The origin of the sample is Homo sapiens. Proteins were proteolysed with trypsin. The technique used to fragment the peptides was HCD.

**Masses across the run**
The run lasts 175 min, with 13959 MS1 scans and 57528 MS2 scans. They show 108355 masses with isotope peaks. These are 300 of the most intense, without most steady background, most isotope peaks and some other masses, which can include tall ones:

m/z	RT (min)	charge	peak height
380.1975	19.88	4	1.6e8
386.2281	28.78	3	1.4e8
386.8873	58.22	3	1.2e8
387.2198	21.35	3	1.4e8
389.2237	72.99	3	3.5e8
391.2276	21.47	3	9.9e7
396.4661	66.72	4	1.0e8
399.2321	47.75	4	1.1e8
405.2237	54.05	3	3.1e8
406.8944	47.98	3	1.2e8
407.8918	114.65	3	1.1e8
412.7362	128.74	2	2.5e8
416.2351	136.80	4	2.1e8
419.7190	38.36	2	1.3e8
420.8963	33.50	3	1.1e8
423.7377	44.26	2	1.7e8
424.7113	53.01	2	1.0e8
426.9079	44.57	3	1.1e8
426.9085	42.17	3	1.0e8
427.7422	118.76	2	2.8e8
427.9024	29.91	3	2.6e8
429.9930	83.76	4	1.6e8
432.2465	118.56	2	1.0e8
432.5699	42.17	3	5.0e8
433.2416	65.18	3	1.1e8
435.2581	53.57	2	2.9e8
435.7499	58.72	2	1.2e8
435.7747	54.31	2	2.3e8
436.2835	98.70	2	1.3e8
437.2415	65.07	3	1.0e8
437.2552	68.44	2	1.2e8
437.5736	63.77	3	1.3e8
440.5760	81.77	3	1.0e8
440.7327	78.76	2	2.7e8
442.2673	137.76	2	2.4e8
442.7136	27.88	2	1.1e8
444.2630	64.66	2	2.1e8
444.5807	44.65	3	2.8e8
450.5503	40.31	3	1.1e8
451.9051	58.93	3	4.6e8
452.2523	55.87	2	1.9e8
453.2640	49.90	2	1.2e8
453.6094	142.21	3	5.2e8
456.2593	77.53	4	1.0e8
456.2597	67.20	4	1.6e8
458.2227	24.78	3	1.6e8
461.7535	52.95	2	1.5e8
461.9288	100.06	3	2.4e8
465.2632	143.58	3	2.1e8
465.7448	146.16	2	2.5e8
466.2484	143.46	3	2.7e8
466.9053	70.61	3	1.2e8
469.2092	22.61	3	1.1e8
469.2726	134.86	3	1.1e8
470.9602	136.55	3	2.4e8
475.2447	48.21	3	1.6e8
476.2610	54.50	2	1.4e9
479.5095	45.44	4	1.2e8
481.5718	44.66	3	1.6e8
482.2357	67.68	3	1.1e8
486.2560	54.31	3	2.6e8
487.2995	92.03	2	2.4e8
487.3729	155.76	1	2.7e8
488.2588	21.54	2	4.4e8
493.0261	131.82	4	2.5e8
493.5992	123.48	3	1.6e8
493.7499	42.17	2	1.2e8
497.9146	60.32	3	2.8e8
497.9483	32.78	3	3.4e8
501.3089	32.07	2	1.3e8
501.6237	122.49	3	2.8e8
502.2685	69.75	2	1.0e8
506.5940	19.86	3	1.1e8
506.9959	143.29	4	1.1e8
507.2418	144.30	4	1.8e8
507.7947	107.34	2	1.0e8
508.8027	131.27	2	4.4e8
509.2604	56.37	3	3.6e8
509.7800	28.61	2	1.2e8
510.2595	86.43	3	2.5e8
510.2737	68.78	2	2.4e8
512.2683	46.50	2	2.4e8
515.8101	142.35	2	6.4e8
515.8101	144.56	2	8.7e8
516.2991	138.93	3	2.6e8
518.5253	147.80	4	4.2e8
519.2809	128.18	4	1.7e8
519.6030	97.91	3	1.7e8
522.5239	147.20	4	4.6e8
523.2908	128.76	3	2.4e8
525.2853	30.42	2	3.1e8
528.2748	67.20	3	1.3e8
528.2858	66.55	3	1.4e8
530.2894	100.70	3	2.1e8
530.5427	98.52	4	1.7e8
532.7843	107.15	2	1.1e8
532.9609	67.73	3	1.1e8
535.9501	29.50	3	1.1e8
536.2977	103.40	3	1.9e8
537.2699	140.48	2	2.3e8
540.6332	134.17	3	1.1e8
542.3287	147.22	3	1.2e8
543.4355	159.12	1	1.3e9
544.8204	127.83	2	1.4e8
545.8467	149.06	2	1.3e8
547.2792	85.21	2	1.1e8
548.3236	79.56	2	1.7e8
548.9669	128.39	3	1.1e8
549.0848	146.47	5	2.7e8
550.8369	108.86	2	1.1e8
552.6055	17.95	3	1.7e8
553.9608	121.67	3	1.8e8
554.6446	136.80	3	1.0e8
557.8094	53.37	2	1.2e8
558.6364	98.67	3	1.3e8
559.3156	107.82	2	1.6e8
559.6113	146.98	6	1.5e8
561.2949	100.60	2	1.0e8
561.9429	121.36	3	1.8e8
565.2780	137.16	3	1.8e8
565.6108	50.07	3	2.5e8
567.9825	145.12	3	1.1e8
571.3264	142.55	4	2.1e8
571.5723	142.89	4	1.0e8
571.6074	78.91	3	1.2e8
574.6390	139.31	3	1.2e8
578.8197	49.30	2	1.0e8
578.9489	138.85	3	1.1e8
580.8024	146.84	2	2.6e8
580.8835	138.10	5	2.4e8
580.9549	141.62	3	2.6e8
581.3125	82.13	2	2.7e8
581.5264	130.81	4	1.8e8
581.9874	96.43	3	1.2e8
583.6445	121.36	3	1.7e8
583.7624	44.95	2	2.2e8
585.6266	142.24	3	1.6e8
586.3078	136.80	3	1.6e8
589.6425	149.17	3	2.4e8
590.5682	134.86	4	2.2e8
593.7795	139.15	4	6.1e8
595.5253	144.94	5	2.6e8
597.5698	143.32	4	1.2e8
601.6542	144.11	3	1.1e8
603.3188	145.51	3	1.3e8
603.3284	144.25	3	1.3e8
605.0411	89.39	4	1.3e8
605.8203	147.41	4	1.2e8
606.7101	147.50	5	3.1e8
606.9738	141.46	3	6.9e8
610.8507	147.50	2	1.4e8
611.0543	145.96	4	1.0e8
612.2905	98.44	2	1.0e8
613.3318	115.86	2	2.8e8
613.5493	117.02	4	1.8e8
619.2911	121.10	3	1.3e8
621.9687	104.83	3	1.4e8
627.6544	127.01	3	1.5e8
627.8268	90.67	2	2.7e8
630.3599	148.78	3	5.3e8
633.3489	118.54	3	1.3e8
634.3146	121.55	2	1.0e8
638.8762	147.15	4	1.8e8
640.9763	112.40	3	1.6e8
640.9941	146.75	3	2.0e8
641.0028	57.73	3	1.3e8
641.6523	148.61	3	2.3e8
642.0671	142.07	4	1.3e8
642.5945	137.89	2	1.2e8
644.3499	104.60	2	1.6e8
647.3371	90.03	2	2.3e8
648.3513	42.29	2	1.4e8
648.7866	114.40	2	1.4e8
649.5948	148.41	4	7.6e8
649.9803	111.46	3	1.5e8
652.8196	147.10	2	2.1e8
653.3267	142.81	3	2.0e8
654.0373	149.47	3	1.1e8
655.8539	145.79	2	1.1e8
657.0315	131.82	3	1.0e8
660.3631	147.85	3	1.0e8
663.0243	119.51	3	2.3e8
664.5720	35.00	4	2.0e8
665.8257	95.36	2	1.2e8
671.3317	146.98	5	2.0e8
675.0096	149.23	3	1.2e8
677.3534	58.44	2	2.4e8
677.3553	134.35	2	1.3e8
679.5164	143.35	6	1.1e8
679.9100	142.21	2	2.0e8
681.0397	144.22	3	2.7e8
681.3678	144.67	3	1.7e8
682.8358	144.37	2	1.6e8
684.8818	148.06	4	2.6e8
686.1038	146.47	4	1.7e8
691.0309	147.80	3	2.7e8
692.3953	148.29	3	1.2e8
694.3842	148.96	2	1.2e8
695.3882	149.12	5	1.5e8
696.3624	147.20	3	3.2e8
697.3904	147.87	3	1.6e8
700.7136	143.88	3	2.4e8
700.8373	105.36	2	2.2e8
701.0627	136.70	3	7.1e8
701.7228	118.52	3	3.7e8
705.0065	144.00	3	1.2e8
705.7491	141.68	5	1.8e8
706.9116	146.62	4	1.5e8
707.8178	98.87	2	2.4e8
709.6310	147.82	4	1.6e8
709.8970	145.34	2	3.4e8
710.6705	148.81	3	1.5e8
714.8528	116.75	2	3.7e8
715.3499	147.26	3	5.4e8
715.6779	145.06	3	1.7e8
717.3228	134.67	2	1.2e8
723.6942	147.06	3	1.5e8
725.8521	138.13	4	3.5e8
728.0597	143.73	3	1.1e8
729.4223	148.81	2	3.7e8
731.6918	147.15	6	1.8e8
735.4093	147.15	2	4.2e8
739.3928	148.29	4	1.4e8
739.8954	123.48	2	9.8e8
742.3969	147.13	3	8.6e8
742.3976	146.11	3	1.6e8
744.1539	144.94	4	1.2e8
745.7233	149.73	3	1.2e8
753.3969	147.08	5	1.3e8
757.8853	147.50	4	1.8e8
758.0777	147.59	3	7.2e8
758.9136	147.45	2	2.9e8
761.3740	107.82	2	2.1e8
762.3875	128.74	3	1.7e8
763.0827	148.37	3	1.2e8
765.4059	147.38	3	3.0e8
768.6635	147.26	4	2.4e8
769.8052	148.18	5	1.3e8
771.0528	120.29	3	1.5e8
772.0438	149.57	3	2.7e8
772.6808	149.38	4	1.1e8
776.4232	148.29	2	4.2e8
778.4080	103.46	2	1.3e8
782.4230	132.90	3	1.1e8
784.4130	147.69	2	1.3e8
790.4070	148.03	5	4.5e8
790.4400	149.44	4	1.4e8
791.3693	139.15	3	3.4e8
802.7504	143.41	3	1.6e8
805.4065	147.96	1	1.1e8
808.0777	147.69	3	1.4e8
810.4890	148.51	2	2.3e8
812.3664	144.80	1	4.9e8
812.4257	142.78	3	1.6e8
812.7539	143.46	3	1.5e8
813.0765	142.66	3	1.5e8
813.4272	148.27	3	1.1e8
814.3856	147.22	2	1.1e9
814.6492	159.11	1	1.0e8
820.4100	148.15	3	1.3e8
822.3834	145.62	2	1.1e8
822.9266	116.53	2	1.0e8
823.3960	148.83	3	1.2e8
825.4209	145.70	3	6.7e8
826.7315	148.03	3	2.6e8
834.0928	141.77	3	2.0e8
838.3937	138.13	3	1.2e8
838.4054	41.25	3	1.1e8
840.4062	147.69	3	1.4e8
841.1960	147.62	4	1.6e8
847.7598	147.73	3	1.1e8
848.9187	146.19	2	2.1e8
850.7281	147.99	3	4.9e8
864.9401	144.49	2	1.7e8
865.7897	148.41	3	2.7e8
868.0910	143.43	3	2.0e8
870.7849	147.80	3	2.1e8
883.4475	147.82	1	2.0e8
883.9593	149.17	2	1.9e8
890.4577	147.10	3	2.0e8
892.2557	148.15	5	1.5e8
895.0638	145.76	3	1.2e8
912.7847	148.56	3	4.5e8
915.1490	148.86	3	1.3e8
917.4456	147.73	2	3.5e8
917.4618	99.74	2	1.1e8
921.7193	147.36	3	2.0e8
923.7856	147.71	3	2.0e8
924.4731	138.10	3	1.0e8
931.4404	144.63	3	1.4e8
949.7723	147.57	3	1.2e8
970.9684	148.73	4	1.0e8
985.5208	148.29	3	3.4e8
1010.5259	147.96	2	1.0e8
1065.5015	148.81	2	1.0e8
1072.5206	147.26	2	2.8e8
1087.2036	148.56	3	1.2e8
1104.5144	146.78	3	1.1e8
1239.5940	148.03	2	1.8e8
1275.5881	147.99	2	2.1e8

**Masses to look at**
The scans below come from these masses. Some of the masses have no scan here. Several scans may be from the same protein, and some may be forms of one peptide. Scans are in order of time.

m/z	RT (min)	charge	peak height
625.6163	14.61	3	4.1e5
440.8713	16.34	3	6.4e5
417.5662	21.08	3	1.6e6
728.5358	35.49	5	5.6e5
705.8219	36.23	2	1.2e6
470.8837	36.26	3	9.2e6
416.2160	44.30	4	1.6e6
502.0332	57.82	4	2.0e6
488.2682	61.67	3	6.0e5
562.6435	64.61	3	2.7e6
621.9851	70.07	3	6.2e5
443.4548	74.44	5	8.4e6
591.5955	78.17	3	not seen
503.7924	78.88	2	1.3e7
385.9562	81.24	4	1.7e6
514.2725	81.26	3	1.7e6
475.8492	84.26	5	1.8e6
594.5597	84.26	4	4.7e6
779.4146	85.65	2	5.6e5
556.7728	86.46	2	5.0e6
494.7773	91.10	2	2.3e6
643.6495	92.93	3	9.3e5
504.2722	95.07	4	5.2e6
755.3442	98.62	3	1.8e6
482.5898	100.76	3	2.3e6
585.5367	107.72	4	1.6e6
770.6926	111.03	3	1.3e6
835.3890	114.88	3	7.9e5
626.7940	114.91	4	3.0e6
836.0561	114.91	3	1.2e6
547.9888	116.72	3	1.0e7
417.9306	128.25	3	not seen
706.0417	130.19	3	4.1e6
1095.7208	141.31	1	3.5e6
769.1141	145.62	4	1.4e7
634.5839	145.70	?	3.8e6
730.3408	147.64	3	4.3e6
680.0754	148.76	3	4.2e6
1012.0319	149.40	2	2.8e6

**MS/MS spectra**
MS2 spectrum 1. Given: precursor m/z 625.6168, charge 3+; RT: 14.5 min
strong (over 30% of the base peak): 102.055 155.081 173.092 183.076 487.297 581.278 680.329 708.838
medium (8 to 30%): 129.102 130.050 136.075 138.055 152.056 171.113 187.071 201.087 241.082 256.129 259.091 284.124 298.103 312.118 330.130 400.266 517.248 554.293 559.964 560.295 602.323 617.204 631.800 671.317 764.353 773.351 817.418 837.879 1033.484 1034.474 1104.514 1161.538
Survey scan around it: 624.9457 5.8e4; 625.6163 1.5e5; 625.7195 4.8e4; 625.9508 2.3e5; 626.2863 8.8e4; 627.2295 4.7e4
Peptide: EAEEGPTGASESQDSPRK
Confidence in the match: 99%
Source protein: SH3 and PX domain-containing protein 2A (SH3PXD2A, Q5TCZ1)
Assignments: 102.06 [a1]; 129.10 [y1-H2O]; 155.08 [internal GP]; 173.09 [a2]; 183.08 [b2-H2O]; 187.07 [internal EG]; 201.09 [b2]; 241.08 [internal EE-H2O]; 256.13 [internal GPT]; 259.09 [internal EE]; 284.12 [internal EGP]; 312.12 [b3-H2O]; 330.13 [b3]; 400.27 [y3]; 487.30 [y4]; 517.25 [y9^2+]; 581.28 [y11^2+]; 602.32 [y5]; 631.80 [y12^2+]; 671.32 [y13-H2O^2+]; 680.33 [y13^2+]; 708.84 [y14^2+]; 764.35 [y15-H2O^2+]; 773.35 [y15^2+]; 817.42 [y7]; 837.88 [y16^2+]; 1033.48 [y9]; 1104.51 [y10]; 1161.54 [y11]

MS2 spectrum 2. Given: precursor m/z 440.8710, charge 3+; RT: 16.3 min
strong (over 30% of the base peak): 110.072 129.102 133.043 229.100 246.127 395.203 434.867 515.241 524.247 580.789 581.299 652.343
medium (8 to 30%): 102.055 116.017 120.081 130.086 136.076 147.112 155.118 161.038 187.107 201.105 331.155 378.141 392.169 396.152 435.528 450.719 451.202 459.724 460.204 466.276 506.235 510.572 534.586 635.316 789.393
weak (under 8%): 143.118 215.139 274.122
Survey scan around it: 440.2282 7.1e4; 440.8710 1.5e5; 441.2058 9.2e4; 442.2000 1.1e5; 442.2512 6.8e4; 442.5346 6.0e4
Peptide: C(cam)IEEHADRYK
Confidence in the match: 99%
Source protein: Unconventional myosin-Va (MYO5A, Q9Y4I1)
Assignments: 102.06 [imm. E]; 110.07 [imm. H]; 129.10 [y1-H2O]; 130.09 [y1-NH3]; 133.04 [a1]; 136.08 [imm. Y]; 147.11 [y1]; 246.13 [a2]; 274.12 [b2]; 378.14 [internal EEH-H2O]; 395.20 [y6^2+]; 396.15 [internal EEH]; 434.87 [p-H2O^3+]; 450.72 [y7-H2O^2+]; 459.72 [y7^2+]; 466.28 [y3]; 506.24 [internal ADRY]; 515.24 [y8-H2O^2+]; 524.25 [y8^2+]; 580.79 [y9^2+]; 581.30 [y4]; 635.32 [y5-NH3]; 652.34 [y5]; 789.39 [y6]

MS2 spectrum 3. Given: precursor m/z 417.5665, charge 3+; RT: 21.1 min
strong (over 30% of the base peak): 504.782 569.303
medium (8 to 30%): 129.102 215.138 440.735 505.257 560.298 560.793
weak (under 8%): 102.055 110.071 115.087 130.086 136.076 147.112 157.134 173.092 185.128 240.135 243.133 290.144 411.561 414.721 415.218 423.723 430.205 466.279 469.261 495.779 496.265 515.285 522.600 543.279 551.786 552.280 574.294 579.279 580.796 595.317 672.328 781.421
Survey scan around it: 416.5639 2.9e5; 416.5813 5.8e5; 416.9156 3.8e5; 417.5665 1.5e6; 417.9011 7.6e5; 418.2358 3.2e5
Peptide: IEARSVERYK
Confidence in the match: 99%
Source protein: Unconventional myosin-Va (MYO5A, Q9Y4I1)
Assignments: 102.06 [imm. E]; 129.10 [y1-H2O]; 130.09 [y1-NH3]; 136.08 [imm. Y]; 147.11 [y1]; 215.14 [a2]; 243.13 [b2]; 411.56 [p-H2O^3+]; 466.28 [y3]; 469.26 [y7^2+]; 495.78 [y8-H2O^2+]; 496.27 [y8-NH3^2+]; 504.78 [y8^2+]; 560.30 [y9-H2O^2+]; 560.79 [y9-NH3^2+]; 569.30 [y9^2+]; 595.32 [y4]; 781.42 [y6]

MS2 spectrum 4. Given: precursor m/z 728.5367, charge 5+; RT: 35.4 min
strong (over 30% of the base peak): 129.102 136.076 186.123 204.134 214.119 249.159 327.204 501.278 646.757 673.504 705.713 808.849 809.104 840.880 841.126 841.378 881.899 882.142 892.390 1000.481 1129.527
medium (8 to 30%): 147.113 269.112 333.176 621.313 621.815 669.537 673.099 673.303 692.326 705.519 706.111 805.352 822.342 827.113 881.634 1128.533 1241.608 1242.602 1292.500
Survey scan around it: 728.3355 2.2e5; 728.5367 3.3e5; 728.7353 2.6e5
Peptide: LYKENEGKPENERNLESEGKPEDEGSTEDEGK as its M+2 isotope
Confidence in the match: 55%
Other possibilities: other - 45%
Source protein: Transcription elongation factor A protein-like 5 (TCEAL5, Q5H9L2), if the peptide is right
Assignments: 129.10 [y1-H2O]; 136.08 [imm. Y]; 147.11 [y1]; 186.12 [y2-H2O]; 204.13 [y2]; 249.16 [a2]; 333.18 [y3]; 646.76 [y12^2+]; 705.52 [y31^5+]; 705.71 [y31^5+ 13C]; 822.34 [y8]; 892.39 [y24^3+]; 1292.50 [y12]

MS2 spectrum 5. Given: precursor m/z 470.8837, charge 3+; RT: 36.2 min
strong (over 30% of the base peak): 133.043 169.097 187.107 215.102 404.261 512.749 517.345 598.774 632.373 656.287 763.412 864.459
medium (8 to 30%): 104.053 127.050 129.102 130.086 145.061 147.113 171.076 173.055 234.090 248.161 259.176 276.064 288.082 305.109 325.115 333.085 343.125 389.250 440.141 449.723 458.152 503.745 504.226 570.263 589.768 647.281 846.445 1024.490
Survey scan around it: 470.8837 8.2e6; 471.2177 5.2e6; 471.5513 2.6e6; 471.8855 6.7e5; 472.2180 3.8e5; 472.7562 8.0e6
Peptide: VDGDC(cam)TMDIRTK
Confidence in the match: 99%
Source protein: Profilin-2 (PFN2, P35080)
Assignments: 104.05 [imm. M]; 129.10 [y1-H2O]; 130.09 [y1-NH3]; 133.04 [imm. C(cam)]; 145.06 [internal DG-CO]; 147.11 [y1]; 173.06 [internal DG]; 187.11 [a2]; 215.10 [b2]; 248.16 [y2]; 259.18 [y4^2+]; 276.06 [internal DC(cam)]; 288.08 [internal DGD]; 333.09 [internal GDC(cam)]; 404.26 [y3]; 503.75 [y8-H2O^2+]; 512.75 [y8^2+]; 517.35 [y4]; 570.26 [y9^2+]; 589.77 [y10-H2O^2+]; 598.77 [y10^2+]; 632.37 [y5]; 647.28 [y11-H2O^2+]; 656.29 [y11^2+]; 763.41 [y6]; 846.45 [y7-H2O]; 864.46 [y7]; 1024.49 [y8]

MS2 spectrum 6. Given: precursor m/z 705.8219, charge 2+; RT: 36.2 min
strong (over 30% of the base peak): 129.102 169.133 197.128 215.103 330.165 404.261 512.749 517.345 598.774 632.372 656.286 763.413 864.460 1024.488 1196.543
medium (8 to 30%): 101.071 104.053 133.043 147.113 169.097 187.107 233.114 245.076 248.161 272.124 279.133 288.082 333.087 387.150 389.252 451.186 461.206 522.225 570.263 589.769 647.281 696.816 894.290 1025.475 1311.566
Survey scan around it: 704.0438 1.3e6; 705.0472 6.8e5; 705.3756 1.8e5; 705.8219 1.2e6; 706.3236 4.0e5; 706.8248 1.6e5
Same neutral mass as scan 5, in a different charge state and at about the same time. Recurring here: scan 5's y5, y6, y7, y8, y8^2+, y9^2+, y10^2+ and y11^2+.
Peptide: VDGDC(cam)TMDIRTK
Confidence in the match: 99%
Source protein: Profilin-2 (PFN2, P35080)
Assignments: 104.05 [imm. M]; 129.10 [y1-H2O]; 133.04 [imm. C(cam)]; 147.11 [y1]; 187.11 [a2]; 215.10 [b2]; 248.16 [y2]; 272.12 [b3]; 288.08 [internal DGD]; 333.09 [internal GDC(cam)]; 387.15 [b4]; 404.26 [y3]; 461.21 [internal TMDI]; 512.75 [y8^2+]; 517.35 [y4]; 570.26 [y9^2+]; 589.77 [y10-H2O^2+]; 598.77 [y10^2+]; 632.37 [y5]; 647.28 [y11-H2O^2+]; 656.29 [y11^2+]; 696.82 [p-H2O^2+]; 763.41 [y6]; 864.46 [y7]; 894.29 [b8]; 1024.49 [y8]; 1196.54 [y10]; 1311.57 [y11]

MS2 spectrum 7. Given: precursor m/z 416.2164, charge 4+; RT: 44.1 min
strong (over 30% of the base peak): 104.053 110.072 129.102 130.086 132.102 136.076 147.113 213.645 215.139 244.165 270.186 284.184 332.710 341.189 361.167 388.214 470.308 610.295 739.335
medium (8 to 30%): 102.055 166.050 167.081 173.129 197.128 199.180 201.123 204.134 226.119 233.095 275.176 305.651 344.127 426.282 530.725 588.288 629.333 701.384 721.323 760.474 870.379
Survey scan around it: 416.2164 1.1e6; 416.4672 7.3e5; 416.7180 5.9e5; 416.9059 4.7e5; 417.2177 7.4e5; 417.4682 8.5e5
Peptide: LLRSPPQMEGPDHGK
Confidence in the match: 99%
Source protein: Nicotinamide/nicotinic acid mononucleotide adenylyltransferase 3 (NMNAT3, Q96T66)
Assignments: 102.06 [imm. E]; 104.05 [imm. M]; 110.07 [imm. H]; 129.10 [y1-H2O]; 130.09 [y1-NH3]; 147.11 [y1]; 199.18 [a2]; 204.13 [y2]; 226.12 [internal PQ]; 275.18 [b5-H2O^2+]; 284.18 [b5^2+]; 305.65 [y6^2+]; 332.71 [b6^2+]; 341.19 [y3]; 361.17 [y7-H2O^2+]; 470.31 [b4]; 610.30 [y6]; 721.32 [y7-H2O]; 739.34 [y7]; 870.38 [y8]

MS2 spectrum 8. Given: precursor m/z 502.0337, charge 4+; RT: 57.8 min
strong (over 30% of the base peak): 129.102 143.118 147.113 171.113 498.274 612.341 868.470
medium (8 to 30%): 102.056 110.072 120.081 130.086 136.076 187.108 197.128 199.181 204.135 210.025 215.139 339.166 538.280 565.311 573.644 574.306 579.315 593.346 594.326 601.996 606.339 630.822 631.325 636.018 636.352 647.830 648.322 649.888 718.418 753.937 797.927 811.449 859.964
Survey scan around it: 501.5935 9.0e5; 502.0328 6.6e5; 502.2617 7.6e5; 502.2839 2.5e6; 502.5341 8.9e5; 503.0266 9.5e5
Peptide: VAVNDAHLLQYNHRVKK
Confidence in the match: 99%
Source protein: Galectin-3 (LGALS3, P17931)
Assignments: 110.07 [imm. H]; 129.10 [y1-H2O]; 130.09 [y1-NH3]; 136.08 [imm. Y]; 143.12 [a2]; 147.11 [y1]; 171.11 [b2]; 579.32 [y14^3+]; 593.35 [y9^2+]; 612.34 [y15^3+]; 636.02 [y16^3+]; 636.35 [y16^3+ 13C]; 649.89 [y10^2+]; 718.42 [y11^2+]; 753.94 [y12^2+]; 811.45 [y13^2+]; 859.96 [y14-NH3^2+]; 868.47 [y14^2+]

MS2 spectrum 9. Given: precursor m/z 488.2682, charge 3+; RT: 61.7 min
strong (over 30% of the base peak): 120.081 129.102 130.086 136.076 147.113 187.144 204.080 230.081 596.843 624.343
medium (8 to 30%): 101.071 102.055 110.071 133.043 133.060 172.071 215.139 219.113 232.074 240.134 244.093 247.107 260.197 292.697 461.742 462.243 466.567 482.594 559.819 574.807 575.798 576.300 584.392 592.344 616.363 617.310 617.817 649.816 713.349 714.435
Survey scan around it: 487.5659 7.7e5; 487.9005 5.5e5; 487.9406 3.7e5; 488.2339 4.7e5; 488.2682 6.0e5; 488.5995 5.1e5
Peptide: C(cam)ALFEKPRLSNK
Confidence in the match: 90%
Source protein: Unconventional myosin-Va (MYO5A, Q9Y4I1)
Assignments: 102.06 [imm. E]; 120.08 [imm. F]; 129.10 [y1-H2O]; 130.09 [y1-NH3]; 133.04 [a1]; 147.11 [y1]; 204.08 [a2]; 232.07 [b2]; 482.59 [p-NH3^3+]; 559.82 [y9^2+]; 616.36 [y10^2+]

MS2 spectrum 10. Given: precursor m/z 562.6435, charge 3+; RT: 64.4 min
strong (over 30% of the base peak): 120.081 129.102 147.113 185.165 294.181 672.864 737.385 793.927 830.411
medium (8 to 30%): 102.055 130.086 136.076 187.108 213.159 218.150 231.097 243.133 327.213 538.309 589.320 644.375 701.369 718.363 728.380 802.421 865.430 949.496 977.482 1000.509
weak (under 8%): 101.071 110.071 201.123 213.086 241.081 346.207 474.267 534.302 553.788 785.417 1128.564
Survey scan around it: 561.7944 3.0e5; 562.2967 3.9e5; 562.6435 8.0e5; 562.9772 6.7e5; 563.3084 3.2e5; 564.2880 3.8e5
Peptide: VLELRTQSDGIQQAK
Confidence in the match: 99%
Source protein: Protein cereblon (CRBN, Q96SW2)
Assignments: 101.07 [imm. Q]; 102.06 [imm. E]; 129.10 [y1-H2O]; 130.09 [y1-NH3]; 147.11 [y1]; 185.17 [a2]; 201.12 [y2-NH3]; 213.16 [b2]; 218.15 [y2]; 243.13 [internal LE]; 294.18 [y5^2+]; 346.21 [y3]; 474.27 [y4]; 644.38 [y6]; 672.86 [y12^2+]; 728.38 [y13-H2O^2+]; 737.39 [y13^2+]; 785.42 [y14-NH3^2+]; 793.93 [y14^2+]

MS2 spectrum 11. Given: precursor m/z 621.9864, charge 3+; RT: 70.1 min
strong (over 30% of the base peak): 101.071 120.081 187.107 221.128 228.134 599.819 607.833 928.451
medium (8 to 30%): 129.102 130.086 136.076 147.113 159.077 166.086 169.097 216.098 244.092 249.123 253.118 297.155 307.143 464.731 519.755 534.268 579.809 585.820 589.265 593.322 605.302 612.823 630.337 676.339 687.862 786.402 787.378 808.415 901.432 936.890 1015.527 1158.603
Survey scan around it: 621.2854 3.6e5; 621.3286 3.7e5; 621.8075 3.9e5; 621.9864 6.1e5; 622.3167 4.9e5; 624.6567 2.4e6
Peptide: TFDQLTPDESKERLGK
Confidence in the match: 90%
Source protein: Reticulocalbin-1 (RCN1, Q15293)
Assignments: 101.07 [imm. Q]; 120.08 [imm. F]; 129.10 [y1-H2O]; 130.09 [y1-NH3]; 147.11 [y1]; 187.11 [y2-NH3]; 221.13 [a2]; 249.12 [b2]; 579.81 [y10^2+]; 630.34 [y11^2+]; 808.42 [y14^2+]; 1158.60 [y10]

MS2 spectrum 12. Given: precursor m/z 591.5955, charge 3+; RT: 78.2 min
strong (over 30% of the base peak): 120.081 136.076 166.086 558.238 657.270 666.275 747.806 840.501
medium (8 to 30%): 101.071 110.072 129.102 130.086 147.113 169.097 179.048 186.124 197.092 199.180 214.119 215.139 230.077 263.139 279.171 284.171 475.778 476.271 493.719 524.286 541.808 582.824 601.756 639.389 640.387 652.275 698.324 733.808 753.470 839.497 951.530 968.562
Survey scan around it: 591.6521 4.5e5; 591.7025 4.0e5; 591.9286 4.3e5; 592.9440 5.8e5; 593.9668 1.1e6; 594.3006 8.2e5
Peptide: RTDSTHSSNESEYIF
Confidence in the match: 99%
Source protein: Unconventional myosin-Va (MYO5A, Q9Y4I1)
Assignments: 110.07 [imm. H]; 120.08 [imm. F]; 136.08 [imm. Y]; 166.09 [y1]; 279.17 [y2]; 493.72 [b9^2+]; 558.24 [b10^2+]; 601.76 [b11^2+]; 657.27 [b12-H2O^2+]; 666.28 [b12^2+]; 698.32 [b6]; 747.81 [b13^2+]

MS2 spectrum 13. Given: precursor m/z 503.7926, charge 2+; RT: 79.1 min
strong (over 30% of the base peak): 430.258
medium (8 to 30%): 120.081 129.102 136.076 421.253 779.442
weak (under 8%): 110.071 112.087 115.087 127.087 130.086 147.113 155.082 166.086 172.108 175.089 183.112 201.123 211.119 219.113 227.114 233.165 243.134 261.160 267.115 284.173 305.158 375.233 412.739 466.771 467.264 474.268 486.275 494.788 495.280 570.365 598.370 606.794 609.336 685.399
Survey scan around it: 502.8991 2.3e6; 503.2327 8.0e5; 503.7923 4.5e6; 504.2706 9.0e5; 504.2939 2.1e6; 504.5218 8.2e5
Peptide: TRNITVFR
Confidence in the match: 35%
Other possibilities: other - 65%
Source protein: Mucin-6 (MUC6, Q6W4X9), if the peptide is right
Assignments: 112.09 [imm. R-NH3]; 120.08 [imm. F]; 305.16 [y2-NH3]; 421.25 [y3]; 467.26 [b4-H2O]; 494.79 [p-H2O^2+]; 495.28 [p-NH3^2+]; 685.40 [b6]

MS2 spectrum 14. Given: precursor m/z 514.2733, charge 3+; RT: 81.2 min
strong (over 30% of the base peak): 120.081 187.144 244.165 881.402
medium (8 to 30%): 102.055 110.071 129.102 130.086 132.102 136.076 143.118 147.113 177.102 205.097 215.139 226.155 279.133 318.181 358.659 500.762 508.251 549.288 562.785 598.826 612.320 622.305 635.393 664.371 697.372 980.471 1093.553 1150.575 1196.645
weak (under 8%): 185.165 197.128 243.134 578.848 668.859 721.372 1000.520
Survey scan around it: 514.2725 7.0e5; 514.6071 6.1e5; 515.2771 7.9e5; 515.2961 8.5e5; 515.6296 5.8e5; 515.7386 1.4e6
Peptide: FGLVC(cam)VGRVGHDPK
Confidence in the match: 90%
Source protein: Nicotinamide/nicotinic acid mononucleotide adenylyltransferase 3 (NMNAT3, Q96T66)
Assignments: 110.07 [imm. H]; 120.08 [imm. F]; 129.10 [y1-H2O]; 130.09 [y1-NH3]; 147.11 [y1]; 177.10 [a2]; 205.10 [b2]; 226.16 [y2-H2O]; 244.17 [y2]; 318.18 [b3]; 562.79 [y10^2+]; 612.32 [y11^2+]; 668.86 [y12^2+]; 697.37 [y13^2+]

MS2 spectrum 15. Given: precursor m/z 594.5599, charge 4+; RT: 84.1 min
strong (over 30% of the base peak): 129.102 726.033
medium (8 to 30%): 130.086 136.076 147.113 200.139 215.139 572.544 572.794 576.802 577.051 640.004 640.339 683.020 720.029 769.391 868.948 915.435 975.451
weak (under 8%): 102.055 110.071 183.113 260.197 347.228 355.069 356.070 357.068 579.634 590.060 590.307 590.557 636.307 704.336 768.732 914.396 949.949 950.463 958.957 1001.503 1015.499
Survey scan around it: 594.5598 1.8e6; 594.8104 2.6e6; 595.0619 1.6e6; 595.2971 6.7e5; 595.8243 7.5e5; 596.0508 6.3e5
Peptide: AKEEERPQIRGAELEYESLK
Confidence in the match: 90%
Source protein: Unconventional myosin-Va (MYO5A, Q9Y4I1)
Assignments: 102.06 [imm. E]; 129.10 [y1-H2O]; 130.09 [y1-NH3]; 136.08 [imm. Y]; 147.11 [y1]; 183.11 [b2-NH3]; 200.14 [b2]; 260.20 [y2]; 347.23 [y3]; 576.80 [y19^4+]; 577.05 [y19^4+ 13C]; 579.63 [b15^3+]; 590.06 [p-H2O^4+]; 590.31 [p-NH3^4+]; 590.56 [p-NH3^4+ 13C]; 640.00 [y16^3+]; 640.34 [y16^3+ 13C]; 683.02 [y17^3+]; 726.03 [y18^3+]; 768.73 [y19^3+]; 868.95 [b15^2+]

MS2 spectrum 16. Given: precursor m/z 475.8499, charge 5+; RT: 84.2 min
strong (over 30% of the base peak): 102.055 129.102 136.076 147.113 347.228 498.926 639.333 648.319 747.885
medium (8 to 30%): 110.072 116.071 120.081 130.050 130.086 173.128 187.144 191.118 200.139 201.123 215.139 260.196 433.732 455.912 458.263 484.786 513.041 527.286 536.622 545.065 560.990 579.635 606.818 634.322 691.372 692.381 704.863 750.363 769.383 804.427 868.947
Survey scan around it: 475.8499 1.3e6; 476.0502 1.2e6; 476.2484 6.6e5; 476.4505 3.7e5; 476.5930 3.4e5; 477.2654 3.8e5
The same neutral mass as scan 15, at another charge and at about the same time. Recurring here: scan 15's b2, b15^2+, b15^3+, y1, y2 and y3.
Peptide: AKEEERPQIRGAELEYESLK
Confidence in the match: 90%
Source protein: Unconventional myosin-Va (MYO5A, Q9Y4I1)
Assignments: 102.06 [imm. E]; 129.10 [y1-H2O]; 130.09 [y1-NH3]; 136.08 [imm. Y]; 147.11 [y1]; 173.13 [internal SL-CO]; 200.14 [b2]; 201.12 [internal SL]; 260.20 [y2]; 347.23 [y3]; 455.91 [b12^3+]; 458.26 [y4-H2O]; 498.93 [b13^3+]; 536.62 [b14^3+]; 579.64 [b15^3+]; 639.33 [y5]; 747.89 [b13^2+]; 750.36 [y6-H2O]; 804.43 [b14^2+]; 868.95 [b15^2+]

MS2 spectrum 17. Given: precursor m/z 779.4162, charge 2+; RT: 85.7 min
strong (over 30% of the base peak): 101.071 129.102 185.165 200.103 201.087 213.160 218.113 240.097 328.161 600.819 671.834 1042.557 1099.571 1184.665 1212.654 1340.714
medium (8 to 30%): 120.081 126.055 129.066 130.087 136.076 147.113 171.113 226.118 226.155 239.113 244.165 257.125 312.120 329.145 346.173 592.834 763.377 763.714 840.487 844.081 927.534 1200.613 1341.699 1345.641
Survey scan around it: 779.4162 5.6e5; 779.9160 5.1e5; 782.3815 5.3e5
Against scan 10, this peptide measures about 128.09 Da lighter. Recurring here: scan 10's b2. Shifted by that mass: scan 10's y3 to 218.11 (y2 here), y4 to 346.17 (y3 here).
Peptide: VLELRTQSDGIQQA
Confidence in the match: 99%
Source protein: Protein cereblon (CRBN, Q96SW2)
Assignments: 101.07 [imm. Q]; 171.11 [internal GI]; 185.17 [a2]; 200.10 [y2-H2O]; 201.09 [y2-NH3]; 213.16 [b2]; 218.11 [y2]; 257.13 [internal QQ]; 328.16 [y3-H2O]; 329.15 [y3-NH3]; 346.17 [y3]; 840.49 [b7]; 927.53 [b8]; 1042.56 [b9]; 1099.57 [b10]; 1184.67 [a11]; 1212.65 [b11]; 1340.71 [b12]

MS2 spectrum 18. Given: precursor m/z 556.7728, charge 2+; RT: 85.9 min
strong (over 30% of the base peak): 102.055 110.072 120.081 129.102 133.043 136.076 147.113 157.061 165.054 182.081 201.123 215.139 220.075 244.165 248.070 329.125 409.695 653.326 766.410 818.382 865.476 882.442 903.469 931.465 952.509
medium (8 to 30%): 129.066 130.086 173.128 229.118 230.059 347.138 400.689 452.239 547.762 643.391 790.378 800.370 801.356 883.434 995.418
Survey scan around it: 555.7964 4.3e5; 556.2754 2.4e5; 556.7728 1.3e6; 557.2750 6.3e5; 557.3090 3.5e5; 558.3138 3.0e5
Peptide: C(cam)SVIRDSLY
Confidence in the match: 99%
Source protein: Profilin-2 (PFN2, P35080)
Assignments: 133.04 [a1]; 136.08 [imm. Y]; 173.13 [internal SL-CO]; 182.08 [y1]; 201.12 [internal SL]; 220.08 [a2]; 230.06 [b2-H2O]; 248.07 [b2]; 329.13 [b3-H2O]; 347.14 [b3]; 400.69 [b7-H2O^2+]; 409.70 [b7^2+]; 547.76 [p-H2O^2+]; 653.33 [y5]; 766.41 [y6]; 800.37 [b7-H2O]; 801.36 [b7-NH3]; 818.38 [b7]; 865.48 [y7]; 903.47 [a8]; 931.47 [b8]; 952.51 [y8]

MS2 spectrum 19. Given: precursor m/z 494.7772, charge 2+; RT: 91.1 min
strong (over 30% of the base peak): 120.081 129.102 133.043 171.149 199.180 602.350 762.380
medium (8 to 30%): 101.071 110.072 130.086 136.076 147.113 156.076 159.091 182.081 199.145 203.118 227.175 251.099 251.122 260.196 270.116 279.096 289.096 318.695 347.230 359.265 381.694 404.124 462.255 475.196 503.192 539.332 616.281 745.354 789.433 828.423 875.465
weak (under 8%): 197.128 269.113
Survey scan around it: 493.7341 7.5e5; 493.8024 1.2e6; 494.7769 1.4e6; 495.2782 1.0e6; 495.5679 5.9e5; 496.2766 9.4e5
Peptide: LLC(cam)GADVLK
Confidence in the match: 99%
Source protein: Nicotinamide/nicotinic acid mononucleotide adenylyltransferase 3 (NMNAT3, Q96T66)
Assignments: 129.10 [y1-H2O]; 130.09 [y1-NH3]; 133.04 [imm. C(cam)]; 147.11 [y1]; 199.18 [a2]; 227.18 [b2]; 260.20 [y2]; 289.10 [internal C(cam)GA]; 359.27 [y3]; 381.69 [y7^2+]; 404.12 [internal C(cam)GAD]; 602.35 [y6]; 745.35 [y7-NH3]; 762.38 [y7]; 875.47 [y8]

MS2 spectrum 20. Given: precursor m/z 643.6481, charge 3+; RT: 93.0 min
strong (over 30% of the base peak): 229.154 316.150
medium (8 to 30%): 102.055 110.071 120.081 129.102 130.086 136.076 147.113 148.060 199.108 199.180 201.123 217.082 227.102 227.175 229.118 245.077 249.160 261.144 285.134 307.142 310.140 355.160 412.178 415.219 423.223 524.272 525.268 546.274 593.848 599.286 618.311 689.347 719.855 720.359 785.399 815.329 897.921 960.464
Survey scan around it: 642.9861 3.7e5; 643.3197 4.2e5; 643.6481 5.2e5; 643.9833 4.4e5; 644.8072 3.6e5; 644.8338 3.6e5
Peptide: VEVFEHAVNNTAGDDLAK
Confidence in the match: 60%
Other possibilities: other - 40%
Source protein: Serine/threonine-protein kinase mTOR (MTOR, P42345), if the peptide is right
Assignments: 102.06 [imm. E]; 110.07 [imm. H]; 120.08 [imm. F]; 129.10 [y1-H2O]; 130.09 [y1-NH3]; 147.11 [y1]; 201.12 [a2]; 229.12 [b2]; 618.31 [y6]; 689.35 [y7]

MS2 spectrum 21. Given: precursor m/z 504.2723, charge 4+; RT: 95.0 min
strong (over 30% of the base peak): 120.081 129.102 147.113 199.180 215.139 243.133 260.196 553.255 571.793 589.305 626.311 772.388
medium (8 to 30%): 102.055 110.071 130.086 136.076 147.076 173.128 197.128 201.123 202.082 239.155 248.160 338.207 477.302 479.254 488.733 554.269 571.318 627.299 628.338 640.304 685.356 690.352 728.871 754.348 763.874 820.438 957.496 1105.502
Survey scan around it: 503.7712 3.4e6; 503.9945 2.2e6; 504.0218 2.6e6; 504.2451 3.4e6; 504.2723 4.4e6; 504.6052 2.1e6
Peptide: ELILSSNIGQHDLDTKTK as its M+2 isotope
Confidence in the match: 99%
Source protein: Translation initiation factor IF-3, mitochondrial (MTIF3, Q9H2K0)
Assignments: 102.06 [a1]; 110.07 [imm. H]; 129.10 [y1-H2O]; 130.09 [y1-NH3]; 147.11 [y1]; 173.13 [internal LS-CO]; 201.12 [internal LS]; 202.08 [internal SN]; 215.14 [a2]; 239.16 [y4^2+]; 243.13 [b2]; 248.16 [y2]; 338.21 [b3-H2O]; 477.30 [y4]; 479.25 [y8^2+]; 571.79 [y10^2+]; 628.34 [y11^2+]; 685.36 [y12^2+]; 728.87 [y13^2+]; 763.87 [y14-NH3^2+]; 772.39 [y14^2+]; 820.44 [y7]; 957.50 [y8]

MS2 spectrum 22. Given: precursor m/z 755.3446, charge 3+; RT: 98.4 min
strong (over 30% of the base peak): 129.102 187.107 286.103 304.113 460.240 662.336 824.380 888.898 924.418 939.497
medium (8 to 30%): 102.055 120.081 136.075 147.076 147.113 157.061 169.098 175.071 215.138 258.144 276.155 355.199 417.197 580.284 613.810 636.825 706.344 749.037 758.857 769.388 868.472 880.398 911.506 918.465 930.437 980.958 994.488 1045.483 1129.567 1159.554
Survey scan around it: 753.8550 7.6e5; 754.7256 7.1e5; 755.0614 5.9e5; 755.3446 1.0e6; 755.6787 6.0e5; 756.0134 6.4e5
Peptide: SSEIAEMEDIPSRTEEPSEK
Confidence in the match: 99%
Source protein: Unconventional myosin-Va (MYO5A, Q9Y4I1)
Assignments: 102.06 [imm. E]; 129.10 [y1-H2O]; 147.08 [a2]; 147.11 [y1]; 157.06 [b2-H2O]; 175.07 [b2]; 258.14 [y2-H2O]; 276.16 [y2]; 286.10 [b3-H2O]; 304.11 [b3]; 417.20 [b4]; 460.24 [y4]; 580.28 [y10^2+]; 636.83 [y11^2+]; 758.86 [y13^2+]; 824.38 [y14^2+]; 888.90 [y15^2+]; 924.42 [y16^2+]; 980.96 [y17^2+]; 1045.48 [y18^2+]; 1159.55 [y10]

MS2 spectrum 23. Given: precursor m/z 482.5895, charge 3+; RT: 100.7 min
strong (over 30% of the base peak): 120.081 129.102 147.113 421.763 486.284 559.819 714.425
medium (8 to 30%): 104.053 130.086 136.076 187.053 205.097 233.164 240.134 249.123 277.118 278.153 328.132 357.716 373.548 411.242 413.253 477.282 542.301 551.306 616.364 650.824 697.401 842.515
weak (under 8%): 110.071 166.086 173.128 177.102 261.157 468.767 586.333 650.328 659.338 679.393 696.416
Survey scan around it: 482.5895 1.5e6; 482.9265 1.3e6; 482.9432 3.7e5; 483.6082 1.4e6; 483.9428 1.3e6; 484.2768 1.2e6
Relative to scan 9, the neutral mass is about 17.04 Da lighter. Recurring here: that scan's y1, y9^2+ and y10^2+.
Peptide: C(pyrocam)ALFEKPRLSNK
Confidence in the match: 75%
Other possibilities: other - 25%
Source protein: Unconventional myosin-Va (MYO5A, Q9Y4I1), if the peptide is right
Assignments: 120.08 [imm. F]; 129.10 [y1-H2O]; 130.09 [y1-NH3]; 147.11 [y1]; 166.09 [y3-NH3^2+]; 187.05 [a2]; 249.12 [internal FE-CO]; 261.16 [y2]; 277.12 [internal FE]; 328.13 [b3]; 357.72 [y6^2+]; 373.55 [y9^3+]; 411.24 [y10^3+]; 413.25 [y7-NH3^2+]; 421.76 [y7^2+]; 477.28 [y8-H2O^2+]; 486.28 [y8^2+]; 551.31 [y9-NH3^2+]; 559.82 [y9^2+]; 616.36 [y10^2+]; 650.33 [b11^2+]; 650.82 [b11^2+ 13C]; 696.42 [y6-H2O]; 697.40 [y6-NH3]; 714.43 [y6]; 842.52 [y7]

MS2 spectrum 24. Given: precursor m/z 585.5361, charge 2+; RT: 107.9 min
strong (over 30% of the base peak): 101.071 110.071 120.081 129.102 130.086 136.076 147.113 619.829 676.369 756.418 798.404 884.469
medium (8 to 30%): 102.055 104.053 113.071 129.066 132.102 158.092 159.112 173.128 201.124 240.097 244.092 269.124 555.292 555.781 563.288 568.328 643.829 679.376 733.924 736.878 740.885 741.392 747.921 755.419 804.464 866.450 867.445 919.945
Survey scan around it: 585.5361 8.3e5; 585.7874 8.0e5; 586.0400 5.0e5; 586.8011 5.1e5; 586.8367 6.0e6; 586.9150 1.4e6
Peptide: no reliable match

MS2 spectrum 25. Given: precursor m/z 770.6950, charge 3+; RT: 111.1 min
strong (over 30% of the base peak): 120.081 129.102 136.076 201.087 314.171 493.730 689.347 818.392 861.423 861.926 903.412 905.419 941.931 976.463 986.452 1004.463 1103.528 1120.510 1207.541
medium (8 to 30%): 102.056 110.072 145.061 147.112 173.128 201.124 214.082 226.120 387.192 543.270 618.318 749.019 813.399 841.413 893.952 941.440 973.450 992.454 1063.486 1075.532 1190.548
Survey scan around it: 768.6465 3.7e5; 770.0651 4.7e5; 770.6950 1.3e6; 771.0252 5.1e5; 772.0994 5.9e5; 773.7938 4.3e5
Peptide: YAMRYFATVSGSASEANVEEK
Confidence in the match: 99%
Source protein: Unconventional myosin-Va (MYO5A, Q9Y4I1)
Assignments: 102.06 [imm. E]; 120.08 [imm. F]; 129.10 [y1-H2O]; 136.08 [imm. Y]; 145.06 [internal SG]; 147.11 [y1]; 173.13 [internal TV-CO]; 201.09 [internal EA]; 201.12 [internal TV]; 387.19 [y3-H2O]; 493.73 [b8-H2O^2+]; 543.27 [b9-H2O^2+]; 618.32 [y5]; 689.35 [y6]; 813.40 [y16^2+]; 818.39 [y7]; 903.41 [b7]; 905.42 [y8]; 976.46 [y9]; 986.45 [b8-H2O]; 1004.46 [b8]; 1063.49 [y10]; 1075.53 [a9]; 1103.53 [b9]; 1120.51 [y11]; 1190.55 [b10]; 1207.54 [y12]

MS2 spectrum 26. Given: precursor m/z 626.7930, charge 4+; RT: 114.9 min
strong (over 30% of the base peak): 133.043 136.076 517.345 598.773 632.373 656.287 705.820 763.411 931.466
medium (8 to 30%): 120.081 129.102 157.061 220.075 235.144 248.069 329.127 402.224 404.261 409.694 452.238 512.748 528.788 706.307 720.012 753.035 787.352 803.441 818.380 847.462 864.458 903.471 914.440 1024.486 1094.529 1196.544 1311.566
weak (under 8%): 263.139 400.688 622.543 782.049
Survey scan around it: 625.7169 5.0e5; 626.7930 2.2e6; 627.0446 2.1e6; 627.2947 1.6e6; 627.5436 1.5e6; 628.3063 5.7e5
Relative to scan 5, the neutral mass is about 1093.51 Da heavier. The peaks in common include that scan's y4, y5, y6, y7, y8, y8^2+, y10^2+ and y11^2+.
Peptide: C(cam)SVIRDSLYVDGDC(cam)TMDIRTK
Confidence in the match: 99%
Source protein: Profilin-2 (PFN2, P35080)
Assignments: 129.10 [y1-H2O]; 133.04 [a1]; 136.08 [imm. Y]; 220.08 [a2]; 235.14 [internal YV-CO]; 248.07 [b2]; 263.14 [internal YV]; 329.13 [b3-H2O]; 400.69 [b7-H2O^2+]; 404.26 [y3]; 409.69 [b7^2+]; 512.75 [y8^2+]; 517.35 [y4]; 598.77 [y10^2+]; 622.54 [p-NH3^4+]; 632.37 [y5]; 656.29 [y11^2+]; 705.82 [y12^2+]; 720.01 [y18^3+]; 753.04 [y19^3+]; 763.41 [y6]; 782.05 [y20^3+]; 787.35 [y13^2+]; 818.38 [b7]; 864.46 [y7]; 903.47 [a8]; 914.44 [b8-NH3]; 931.47 [b8]; 1024.49 [y8]; 1094.53 [b9]; 1196.54 [y10]; 1311.57 [y11]

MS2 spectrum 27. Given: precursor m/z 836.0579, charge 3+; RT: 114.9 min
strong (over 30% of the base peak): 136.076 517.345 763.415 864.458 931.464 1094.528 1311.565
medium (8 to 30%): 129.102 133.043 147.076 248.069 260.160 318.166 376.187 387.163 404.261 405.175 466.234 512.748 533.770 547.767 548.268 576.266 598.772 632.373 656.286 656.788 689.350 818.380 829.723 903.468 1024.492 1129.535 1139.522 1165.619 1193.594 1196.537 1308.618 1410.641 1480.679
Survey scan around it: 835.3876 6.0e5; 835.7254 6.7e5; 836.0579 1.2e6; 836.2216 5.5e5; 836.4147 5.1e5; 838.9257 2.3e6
Peptide: C(cam)SVIRDSLYVDGDC(cam)TMDIRTK as its M+2 isotope
Confidence in the match: 99%
Source protein: Profilin-2 (PFN2, P35080)
Assignments: 129.10 [y1-H2O]; 133.04 [a1]; 136.08 [imm. Y]; 248.07 [b2]; 404.26 [y3]; 466.23 [b8^2+]; 512.75 [y8^2+]; 517.35 [y4]; 547.77 [b9^2+]; 548.27 [b9^2+ 13C]; 598.77 [y10^2+]; 632.37 [y5]; 656.29 [y11^2+]; 656.79 [y11^2+ 13C]; 763.42 [y6]; 818.38 [b7]; 864.46 [y7]; 903.47 [a8]; 931.46 [b8]; 1024.49 [y8]; 1094.53 [b9]; 1139.52 [y9]; 1193.59 [b10]; 1196.54 [y10]; 1308.62 [b11]; 1311.57 [y11]; 1410.64 [y12]; 1480.68 [b13]

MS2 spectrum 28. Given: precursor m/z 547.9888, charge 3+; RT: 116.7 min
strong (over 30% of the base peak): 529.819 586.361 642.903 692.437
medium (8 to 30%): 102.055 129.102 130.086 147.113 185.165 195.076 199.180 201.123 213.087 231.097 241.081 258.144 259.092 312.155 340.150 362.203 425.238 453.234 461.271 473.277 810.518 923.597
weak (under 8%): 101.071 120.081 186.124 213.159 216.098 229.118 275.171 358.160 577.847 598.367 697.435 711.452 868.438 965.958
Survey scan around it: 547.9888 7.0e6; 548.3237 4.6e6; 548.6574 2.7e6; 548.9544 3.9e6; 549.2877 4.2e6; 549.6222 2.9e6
Peptide: EEVLILRSQLVSQK
Confidence in the match: 99%
Source protein: Unconventional myosin-Va (MYO5A, Q9Y4I1)
Assignments: 101.07 [imm. Q]; 102.06 [a1]; 129.10 [y1-H2O]; 130.09 [y1-NH3]; 147.11 [y1]; 185.17 [internal VL-CO]; 201.12 [internal EV-CO]; 213.16 [internal VL]; 216.10 [internal SQ]; 229.12 [internal EV]; 231.10 [a2]; 241.08 [b2-H2O]; 258.14 [y2-NH3]; 259.09 [b2]; 275.17 [y2]; 340.15 [b3-H2O]; 358.16 [b3]; 362.20 [y3]; 453.23 [b4-H2O]; 461.27 [y4]; 473.28 [y8^2+]; 529.82 [y9^2+]; 577.85 [y10-NH3^2+]; 586.36 [y10^2+]; 642.90 [y11^2+]; 692.44 [y12^2+]

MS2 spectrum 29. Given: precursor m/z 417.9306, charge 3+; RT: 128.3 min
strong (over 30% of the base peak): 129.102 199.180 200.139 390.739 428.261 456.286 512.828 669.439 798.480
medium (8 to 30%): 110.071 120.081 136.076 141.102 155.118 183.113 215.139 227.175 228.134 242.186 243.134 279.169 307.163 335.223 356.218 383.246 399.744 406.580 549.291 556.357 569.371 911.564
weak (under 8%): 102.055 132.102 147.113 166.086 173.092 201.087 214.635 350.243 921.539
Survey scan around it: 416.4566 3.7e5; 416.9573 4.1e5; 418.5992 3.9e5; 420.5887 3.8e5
Peptide: NLILELKPRGV
Confidence in the match: 99%
Source protein: Unconventional myosin-Va (MYO5A, Q9Y4I1)
Assignments: 102.06 [imm. E]; 199.18 [internal LI-CO]; 200.14 [a2]; 214.64 [y4^2+]; 215.14 [internal LE-CO]; 227.18 [internal LI]; 228.13 [b2]; 242.19 [internal LK]; 243.13 [internal LE]; 335.22 [y6^2+]; 356.22 [internal ILE]; 390.74 [y7-H2O^2+]; 399.74 [y7^2+]; 428.26 [y4]; 456.29 [y8^2+]; 512.83 [y9^2+]; 556.36 [y5]; 569.37 [y10^2+]; 669.44 [y6]; 798.48 [y7]; 911.56 [y8]

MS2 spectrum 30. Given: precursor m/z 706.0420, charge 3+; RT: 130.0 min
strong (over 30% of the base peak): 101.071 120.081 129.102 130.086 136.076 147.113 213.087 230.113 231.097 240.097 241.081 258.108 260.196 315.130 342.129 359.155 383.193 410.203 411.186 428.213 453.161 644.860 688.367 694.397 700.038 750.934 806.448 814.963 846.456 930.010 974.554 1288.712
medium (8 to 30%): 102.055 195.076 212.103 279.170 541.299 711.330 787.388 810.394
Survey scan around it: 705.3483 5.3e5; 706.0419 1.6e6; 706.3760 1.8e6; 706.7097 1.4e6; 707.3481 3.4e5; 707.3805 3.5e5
Peptide: QETEQLVSNLKEENTLLK
Confidence in the match: 99%
Source protein: Unconventional myosin-Va (MYO5A, Q9Y4I1)
Assignments: 101.07 [a1]; 102.06 [imm. E]; 129.10 [y1-H2O]; 130.09 [y1-NH3]; 147.11 [y1]; 213.09 [internal ET-H2O]; 230.11 [a2]; 231.10 [internal ET]; 240.10 [b2-H2O]; 241.08 [b2-NH3]; 258.11 [b2]; 260.20 [y2]; 342.13 [b3-NH3]; 359.16 [b3]; 644.86 [y11^2+]; 694.40 [y12^2+]; 700.04 [p-H2O^3+]; 711.33 [b6-H2O]; 750.93 [y13^2+]; 806.45 [y14-NH3^2+]; 810.39 [b7-H2O]; 814.96 [y14^2+]; 846.46 [y7]; 930.01 [y16^2+]; 974.55 [y8]; 1288.71 [y11]

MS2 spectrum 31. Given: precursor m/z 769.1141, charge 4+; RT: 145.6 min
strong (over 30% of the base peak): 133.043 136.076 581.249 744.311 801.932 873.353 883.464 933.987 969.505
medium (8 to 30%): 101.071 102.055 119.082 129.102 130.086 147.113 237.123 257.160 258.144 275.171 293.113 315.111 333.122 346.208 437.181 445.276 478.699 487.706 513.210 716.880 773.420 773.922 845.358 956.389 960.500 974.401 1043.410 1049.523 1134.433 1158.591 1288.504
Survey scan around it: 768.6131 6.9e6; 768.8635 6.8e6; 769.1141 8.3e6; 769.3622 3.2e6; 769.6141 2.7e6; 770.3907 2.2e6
Peptide: RC(cam)TYYETC(cam)ATYGLNVERVFQDVAQK as its M+2 isotope
Confidence in the match: 99%
Source protein: Arf-GAP with GTPase, ANK repeat and PH domain-containing protein 3 (AGAP3, Q96P47) (or a close relative)
Assignments: 101.07 [imm. Q]; 102.06 [imm. E]; 129.10 [y1-H2O]; 130.09 [y1-NH3]; 133.04 [imm. C(cam)]; 136.08 [imm. Y]; 147.11 [y1]; 257.16 [y2-H2O]; 258.14 [y2-NH3]; 275.17 [y2]; 293.11 [internal YE]; 315.11 [internal TC(cam)A-H2O]; 333.12 [internal TC(cam)A]; 346.21 [y3]; 437.18 [b6^2+]; 445.28 [y4]; 478.70 [b7-H2O^2+]; 487.71 [b7^2+]; 581.25 [b4]; 716.88 [y12^2+]; 744.31 [b5]; 773.42 [y13^2+]; 773.92 [y13^2+ 13C]; 801.93 [y14^2+]; 845.36 [a6]; 873.35 [b6]; 883.46 [y15^2+]; 933.99 [y16^2+]; 956.39 [b7-H2O]; 960.50 [y17-H2O^2+]; 969.51 [y17^2+]; 974.40 [b7]; 1049.52 [y18^2+]; 1134.43 [b8]; 1288.50 [b10-H2O]

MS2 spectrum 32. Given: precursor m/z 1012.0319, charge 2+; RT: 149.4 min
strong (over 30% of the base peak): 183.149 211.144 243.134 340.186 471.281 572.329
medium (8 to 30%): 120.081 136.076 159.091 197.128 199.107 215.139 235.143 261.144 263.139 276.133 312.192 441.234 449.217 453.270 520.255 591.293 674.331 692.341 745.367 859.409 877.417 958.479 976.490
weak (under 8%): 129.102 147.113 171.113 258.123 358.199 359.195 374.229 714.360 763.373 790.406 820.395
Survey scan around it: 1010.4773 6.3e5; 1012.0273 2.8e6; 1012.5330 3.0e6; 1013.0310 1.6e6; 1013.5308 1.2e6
Peptide: YVWAATAGGVFQSITPIEI
Confidence in the match: 99%
Source protein: Profilin-2 (PFN2, P35080)
Assignments: 120.08 [imm. F]; 136.08 [imm. Y]; 159.09 [imm. W]; 171.11 [internal TP-CO]; 183.15 [internal PI-CO]; 197.13 [internal IT-H2O]; 199.11 [internal TP]; 211.14 [internal PI]; 215.14 [internal IT]; 235.14 [a2]; 243.13 [y2-H2O]; 258.12 [internal WA]; 261.14 [y2]; 263.14 [b2]; 276.13 [internal FQ]; 312.19 [internal ITP]; 340.19 [internal PIE]; 374.23 [y3]; 441.23 [internal TPIE]; 449.22 [b3]; 453.27 [y4-H2O]; 471.28 [y4]; 520.26 [b4]; 572.33 [y5]; 591.29 [b5]; 674.33 [b6-H2O]; 692.34 [b6]; 745.37 [b7-H2O]; 763.37 [b7]; 820.40 [b8]; 859.41 [b9-H2O]; 877.42 [b9]; 958.48 [b10-H2O]; 976.49 [b10]

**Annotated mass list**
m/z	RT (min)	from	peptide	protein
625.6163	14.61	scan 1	EAEEGPTGASESQDSPRK	SH3PXD2A
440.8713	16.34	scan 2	C(cam)IEEHADRYK	MYO5A
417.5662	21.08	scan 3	IEARSVERYK	MYO5A
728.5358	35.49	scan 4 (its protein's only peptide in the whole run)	LYKENEGKPENERNLESEGKPEDEGSTEDEGK as its M+2 isotope (uncertain)	TCEAL5, if the peptide is right (rests on one peptide)
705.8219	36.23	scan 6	VDGDC(cam)TMDIRTK	PFN2
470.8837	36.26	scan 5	VDGDC(cam)TMDIRTK	PFN2
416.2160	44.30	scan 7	LLRSPPQMEGPDHGK	NMNAT3
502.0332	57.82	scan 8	VAVNDAHLLQYNHRVKK	LGALS3
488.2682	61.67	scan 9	C(cam)ALFEKPRLSNK	MYO5A
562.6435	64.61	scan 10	VLELRTQSDGIQQAK	CRBN
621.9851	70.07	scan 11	TFDQLTPDESKERLGK	RCN1
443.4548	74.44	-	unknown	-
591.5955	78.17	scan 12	RTDSTHSSNESEYIF	MYO5A
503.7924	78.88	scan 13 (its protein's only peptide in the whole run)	TRNITVFR (only a guess)	MUC6, if the peptide is right (rests on one peptide)
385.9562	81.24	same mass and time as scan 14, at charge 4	FGLVC(cam)VGRVGHDPK	NMNAT3
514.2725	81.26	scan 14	FGLVC(cam)VGRVGHDPK	NMNAT3
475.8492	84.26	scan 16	AKEEERPQIRGAELEYESLK	MYO5A
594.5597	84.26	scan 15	AKEEERPQIRGAELEYESLK	MYO5A
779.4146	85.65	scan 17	VLELRTQSDGIQQA	CRBN
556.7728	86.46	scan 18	C(cam)SVIRDSLY	PFN2
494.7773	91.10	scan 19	LLC(cam)GADVLK	NMNAT3
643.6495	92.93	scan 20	VEVFEHAVNNTAGDDLAK (uncertain)	MTOR, if the peptide is right
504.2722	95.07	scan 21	ELILSSNIGQHDLDTKTK as its M+2 isotope	MTIF3
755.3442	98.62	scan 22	SSEIAEMEDIPSRTEEPSEK	MYO5A
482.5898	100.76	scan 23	C(pyrocam)ALFEKPRLSNK (uncertain)	MYO5A, if the peptide is right
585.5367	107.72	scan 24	unknown	-
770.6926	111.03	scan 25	YAMRYFATVSGSASEANVEEK	MYO5A
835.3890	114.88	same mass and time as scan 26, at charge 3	C(cam)SVIRDSLYVDGDC(cam)TMDIRTK	PFN2
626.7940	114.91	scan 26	C(cam)SVIRDSLYVDGDC(cam)TMDIRTK	PFN2
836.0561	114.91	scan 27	C(cam)SVIRDSLYVDGDC(cam)TMDIRTK as its M+2 isotope	PFN2
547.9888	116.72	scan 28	EEVLILRSQLVSQK	MYO5A
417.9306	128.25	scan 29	NLILELKPRGV	MYO5A
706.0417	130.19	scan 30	QETEQLVSNLKEENTLLK	MYO5A
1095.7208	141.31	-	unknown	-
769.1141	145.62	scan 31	RC(cam)TYYETC(cam)ATYGLNVERVFQDVAQK as its M+2 isotope	AGAP3 (or a close relative)
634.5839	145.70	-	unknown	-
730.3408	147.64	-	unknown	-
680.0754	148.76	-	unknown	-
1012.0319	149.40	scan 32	YVWAATAGGVFQSITPIEI	PFN2

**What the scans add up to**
- Scans 2, 3, 9, 12, 15, 16, 22, 25, 28, 29 and 30: 10 peptides of Unconventional myosin-Va (MYO5A, Q9Y4I1). These scans cover residues 175-195, 535-546, 910-919, 1008-1035, 1112-1146, 1188-1207, 1264-1277 and 1490-1500 of its 1855 residues. Scan 23 may belong here too.
- Scans 5, 6, 18, 26, 27 and 32: 4 peptides of Profilin-2 (PFN2, P35080). These scans cover residues 30-48 and 71-91 of its 140 residues.
- Scans 7, 14 and 19: 3 peptides of Nicotinamide/nicotinic acid mononucleotide adenylyltransferase 3 (NMNAT3, Q96T66). These scans cover residues 104-118, 132-140 and 160-173 of its 252 residues.
- Scans 10 and 17: 2 peptides of Protein cereblon (CRBN, Q96SW2). These scans cover residues 167-181 of its 442 residues.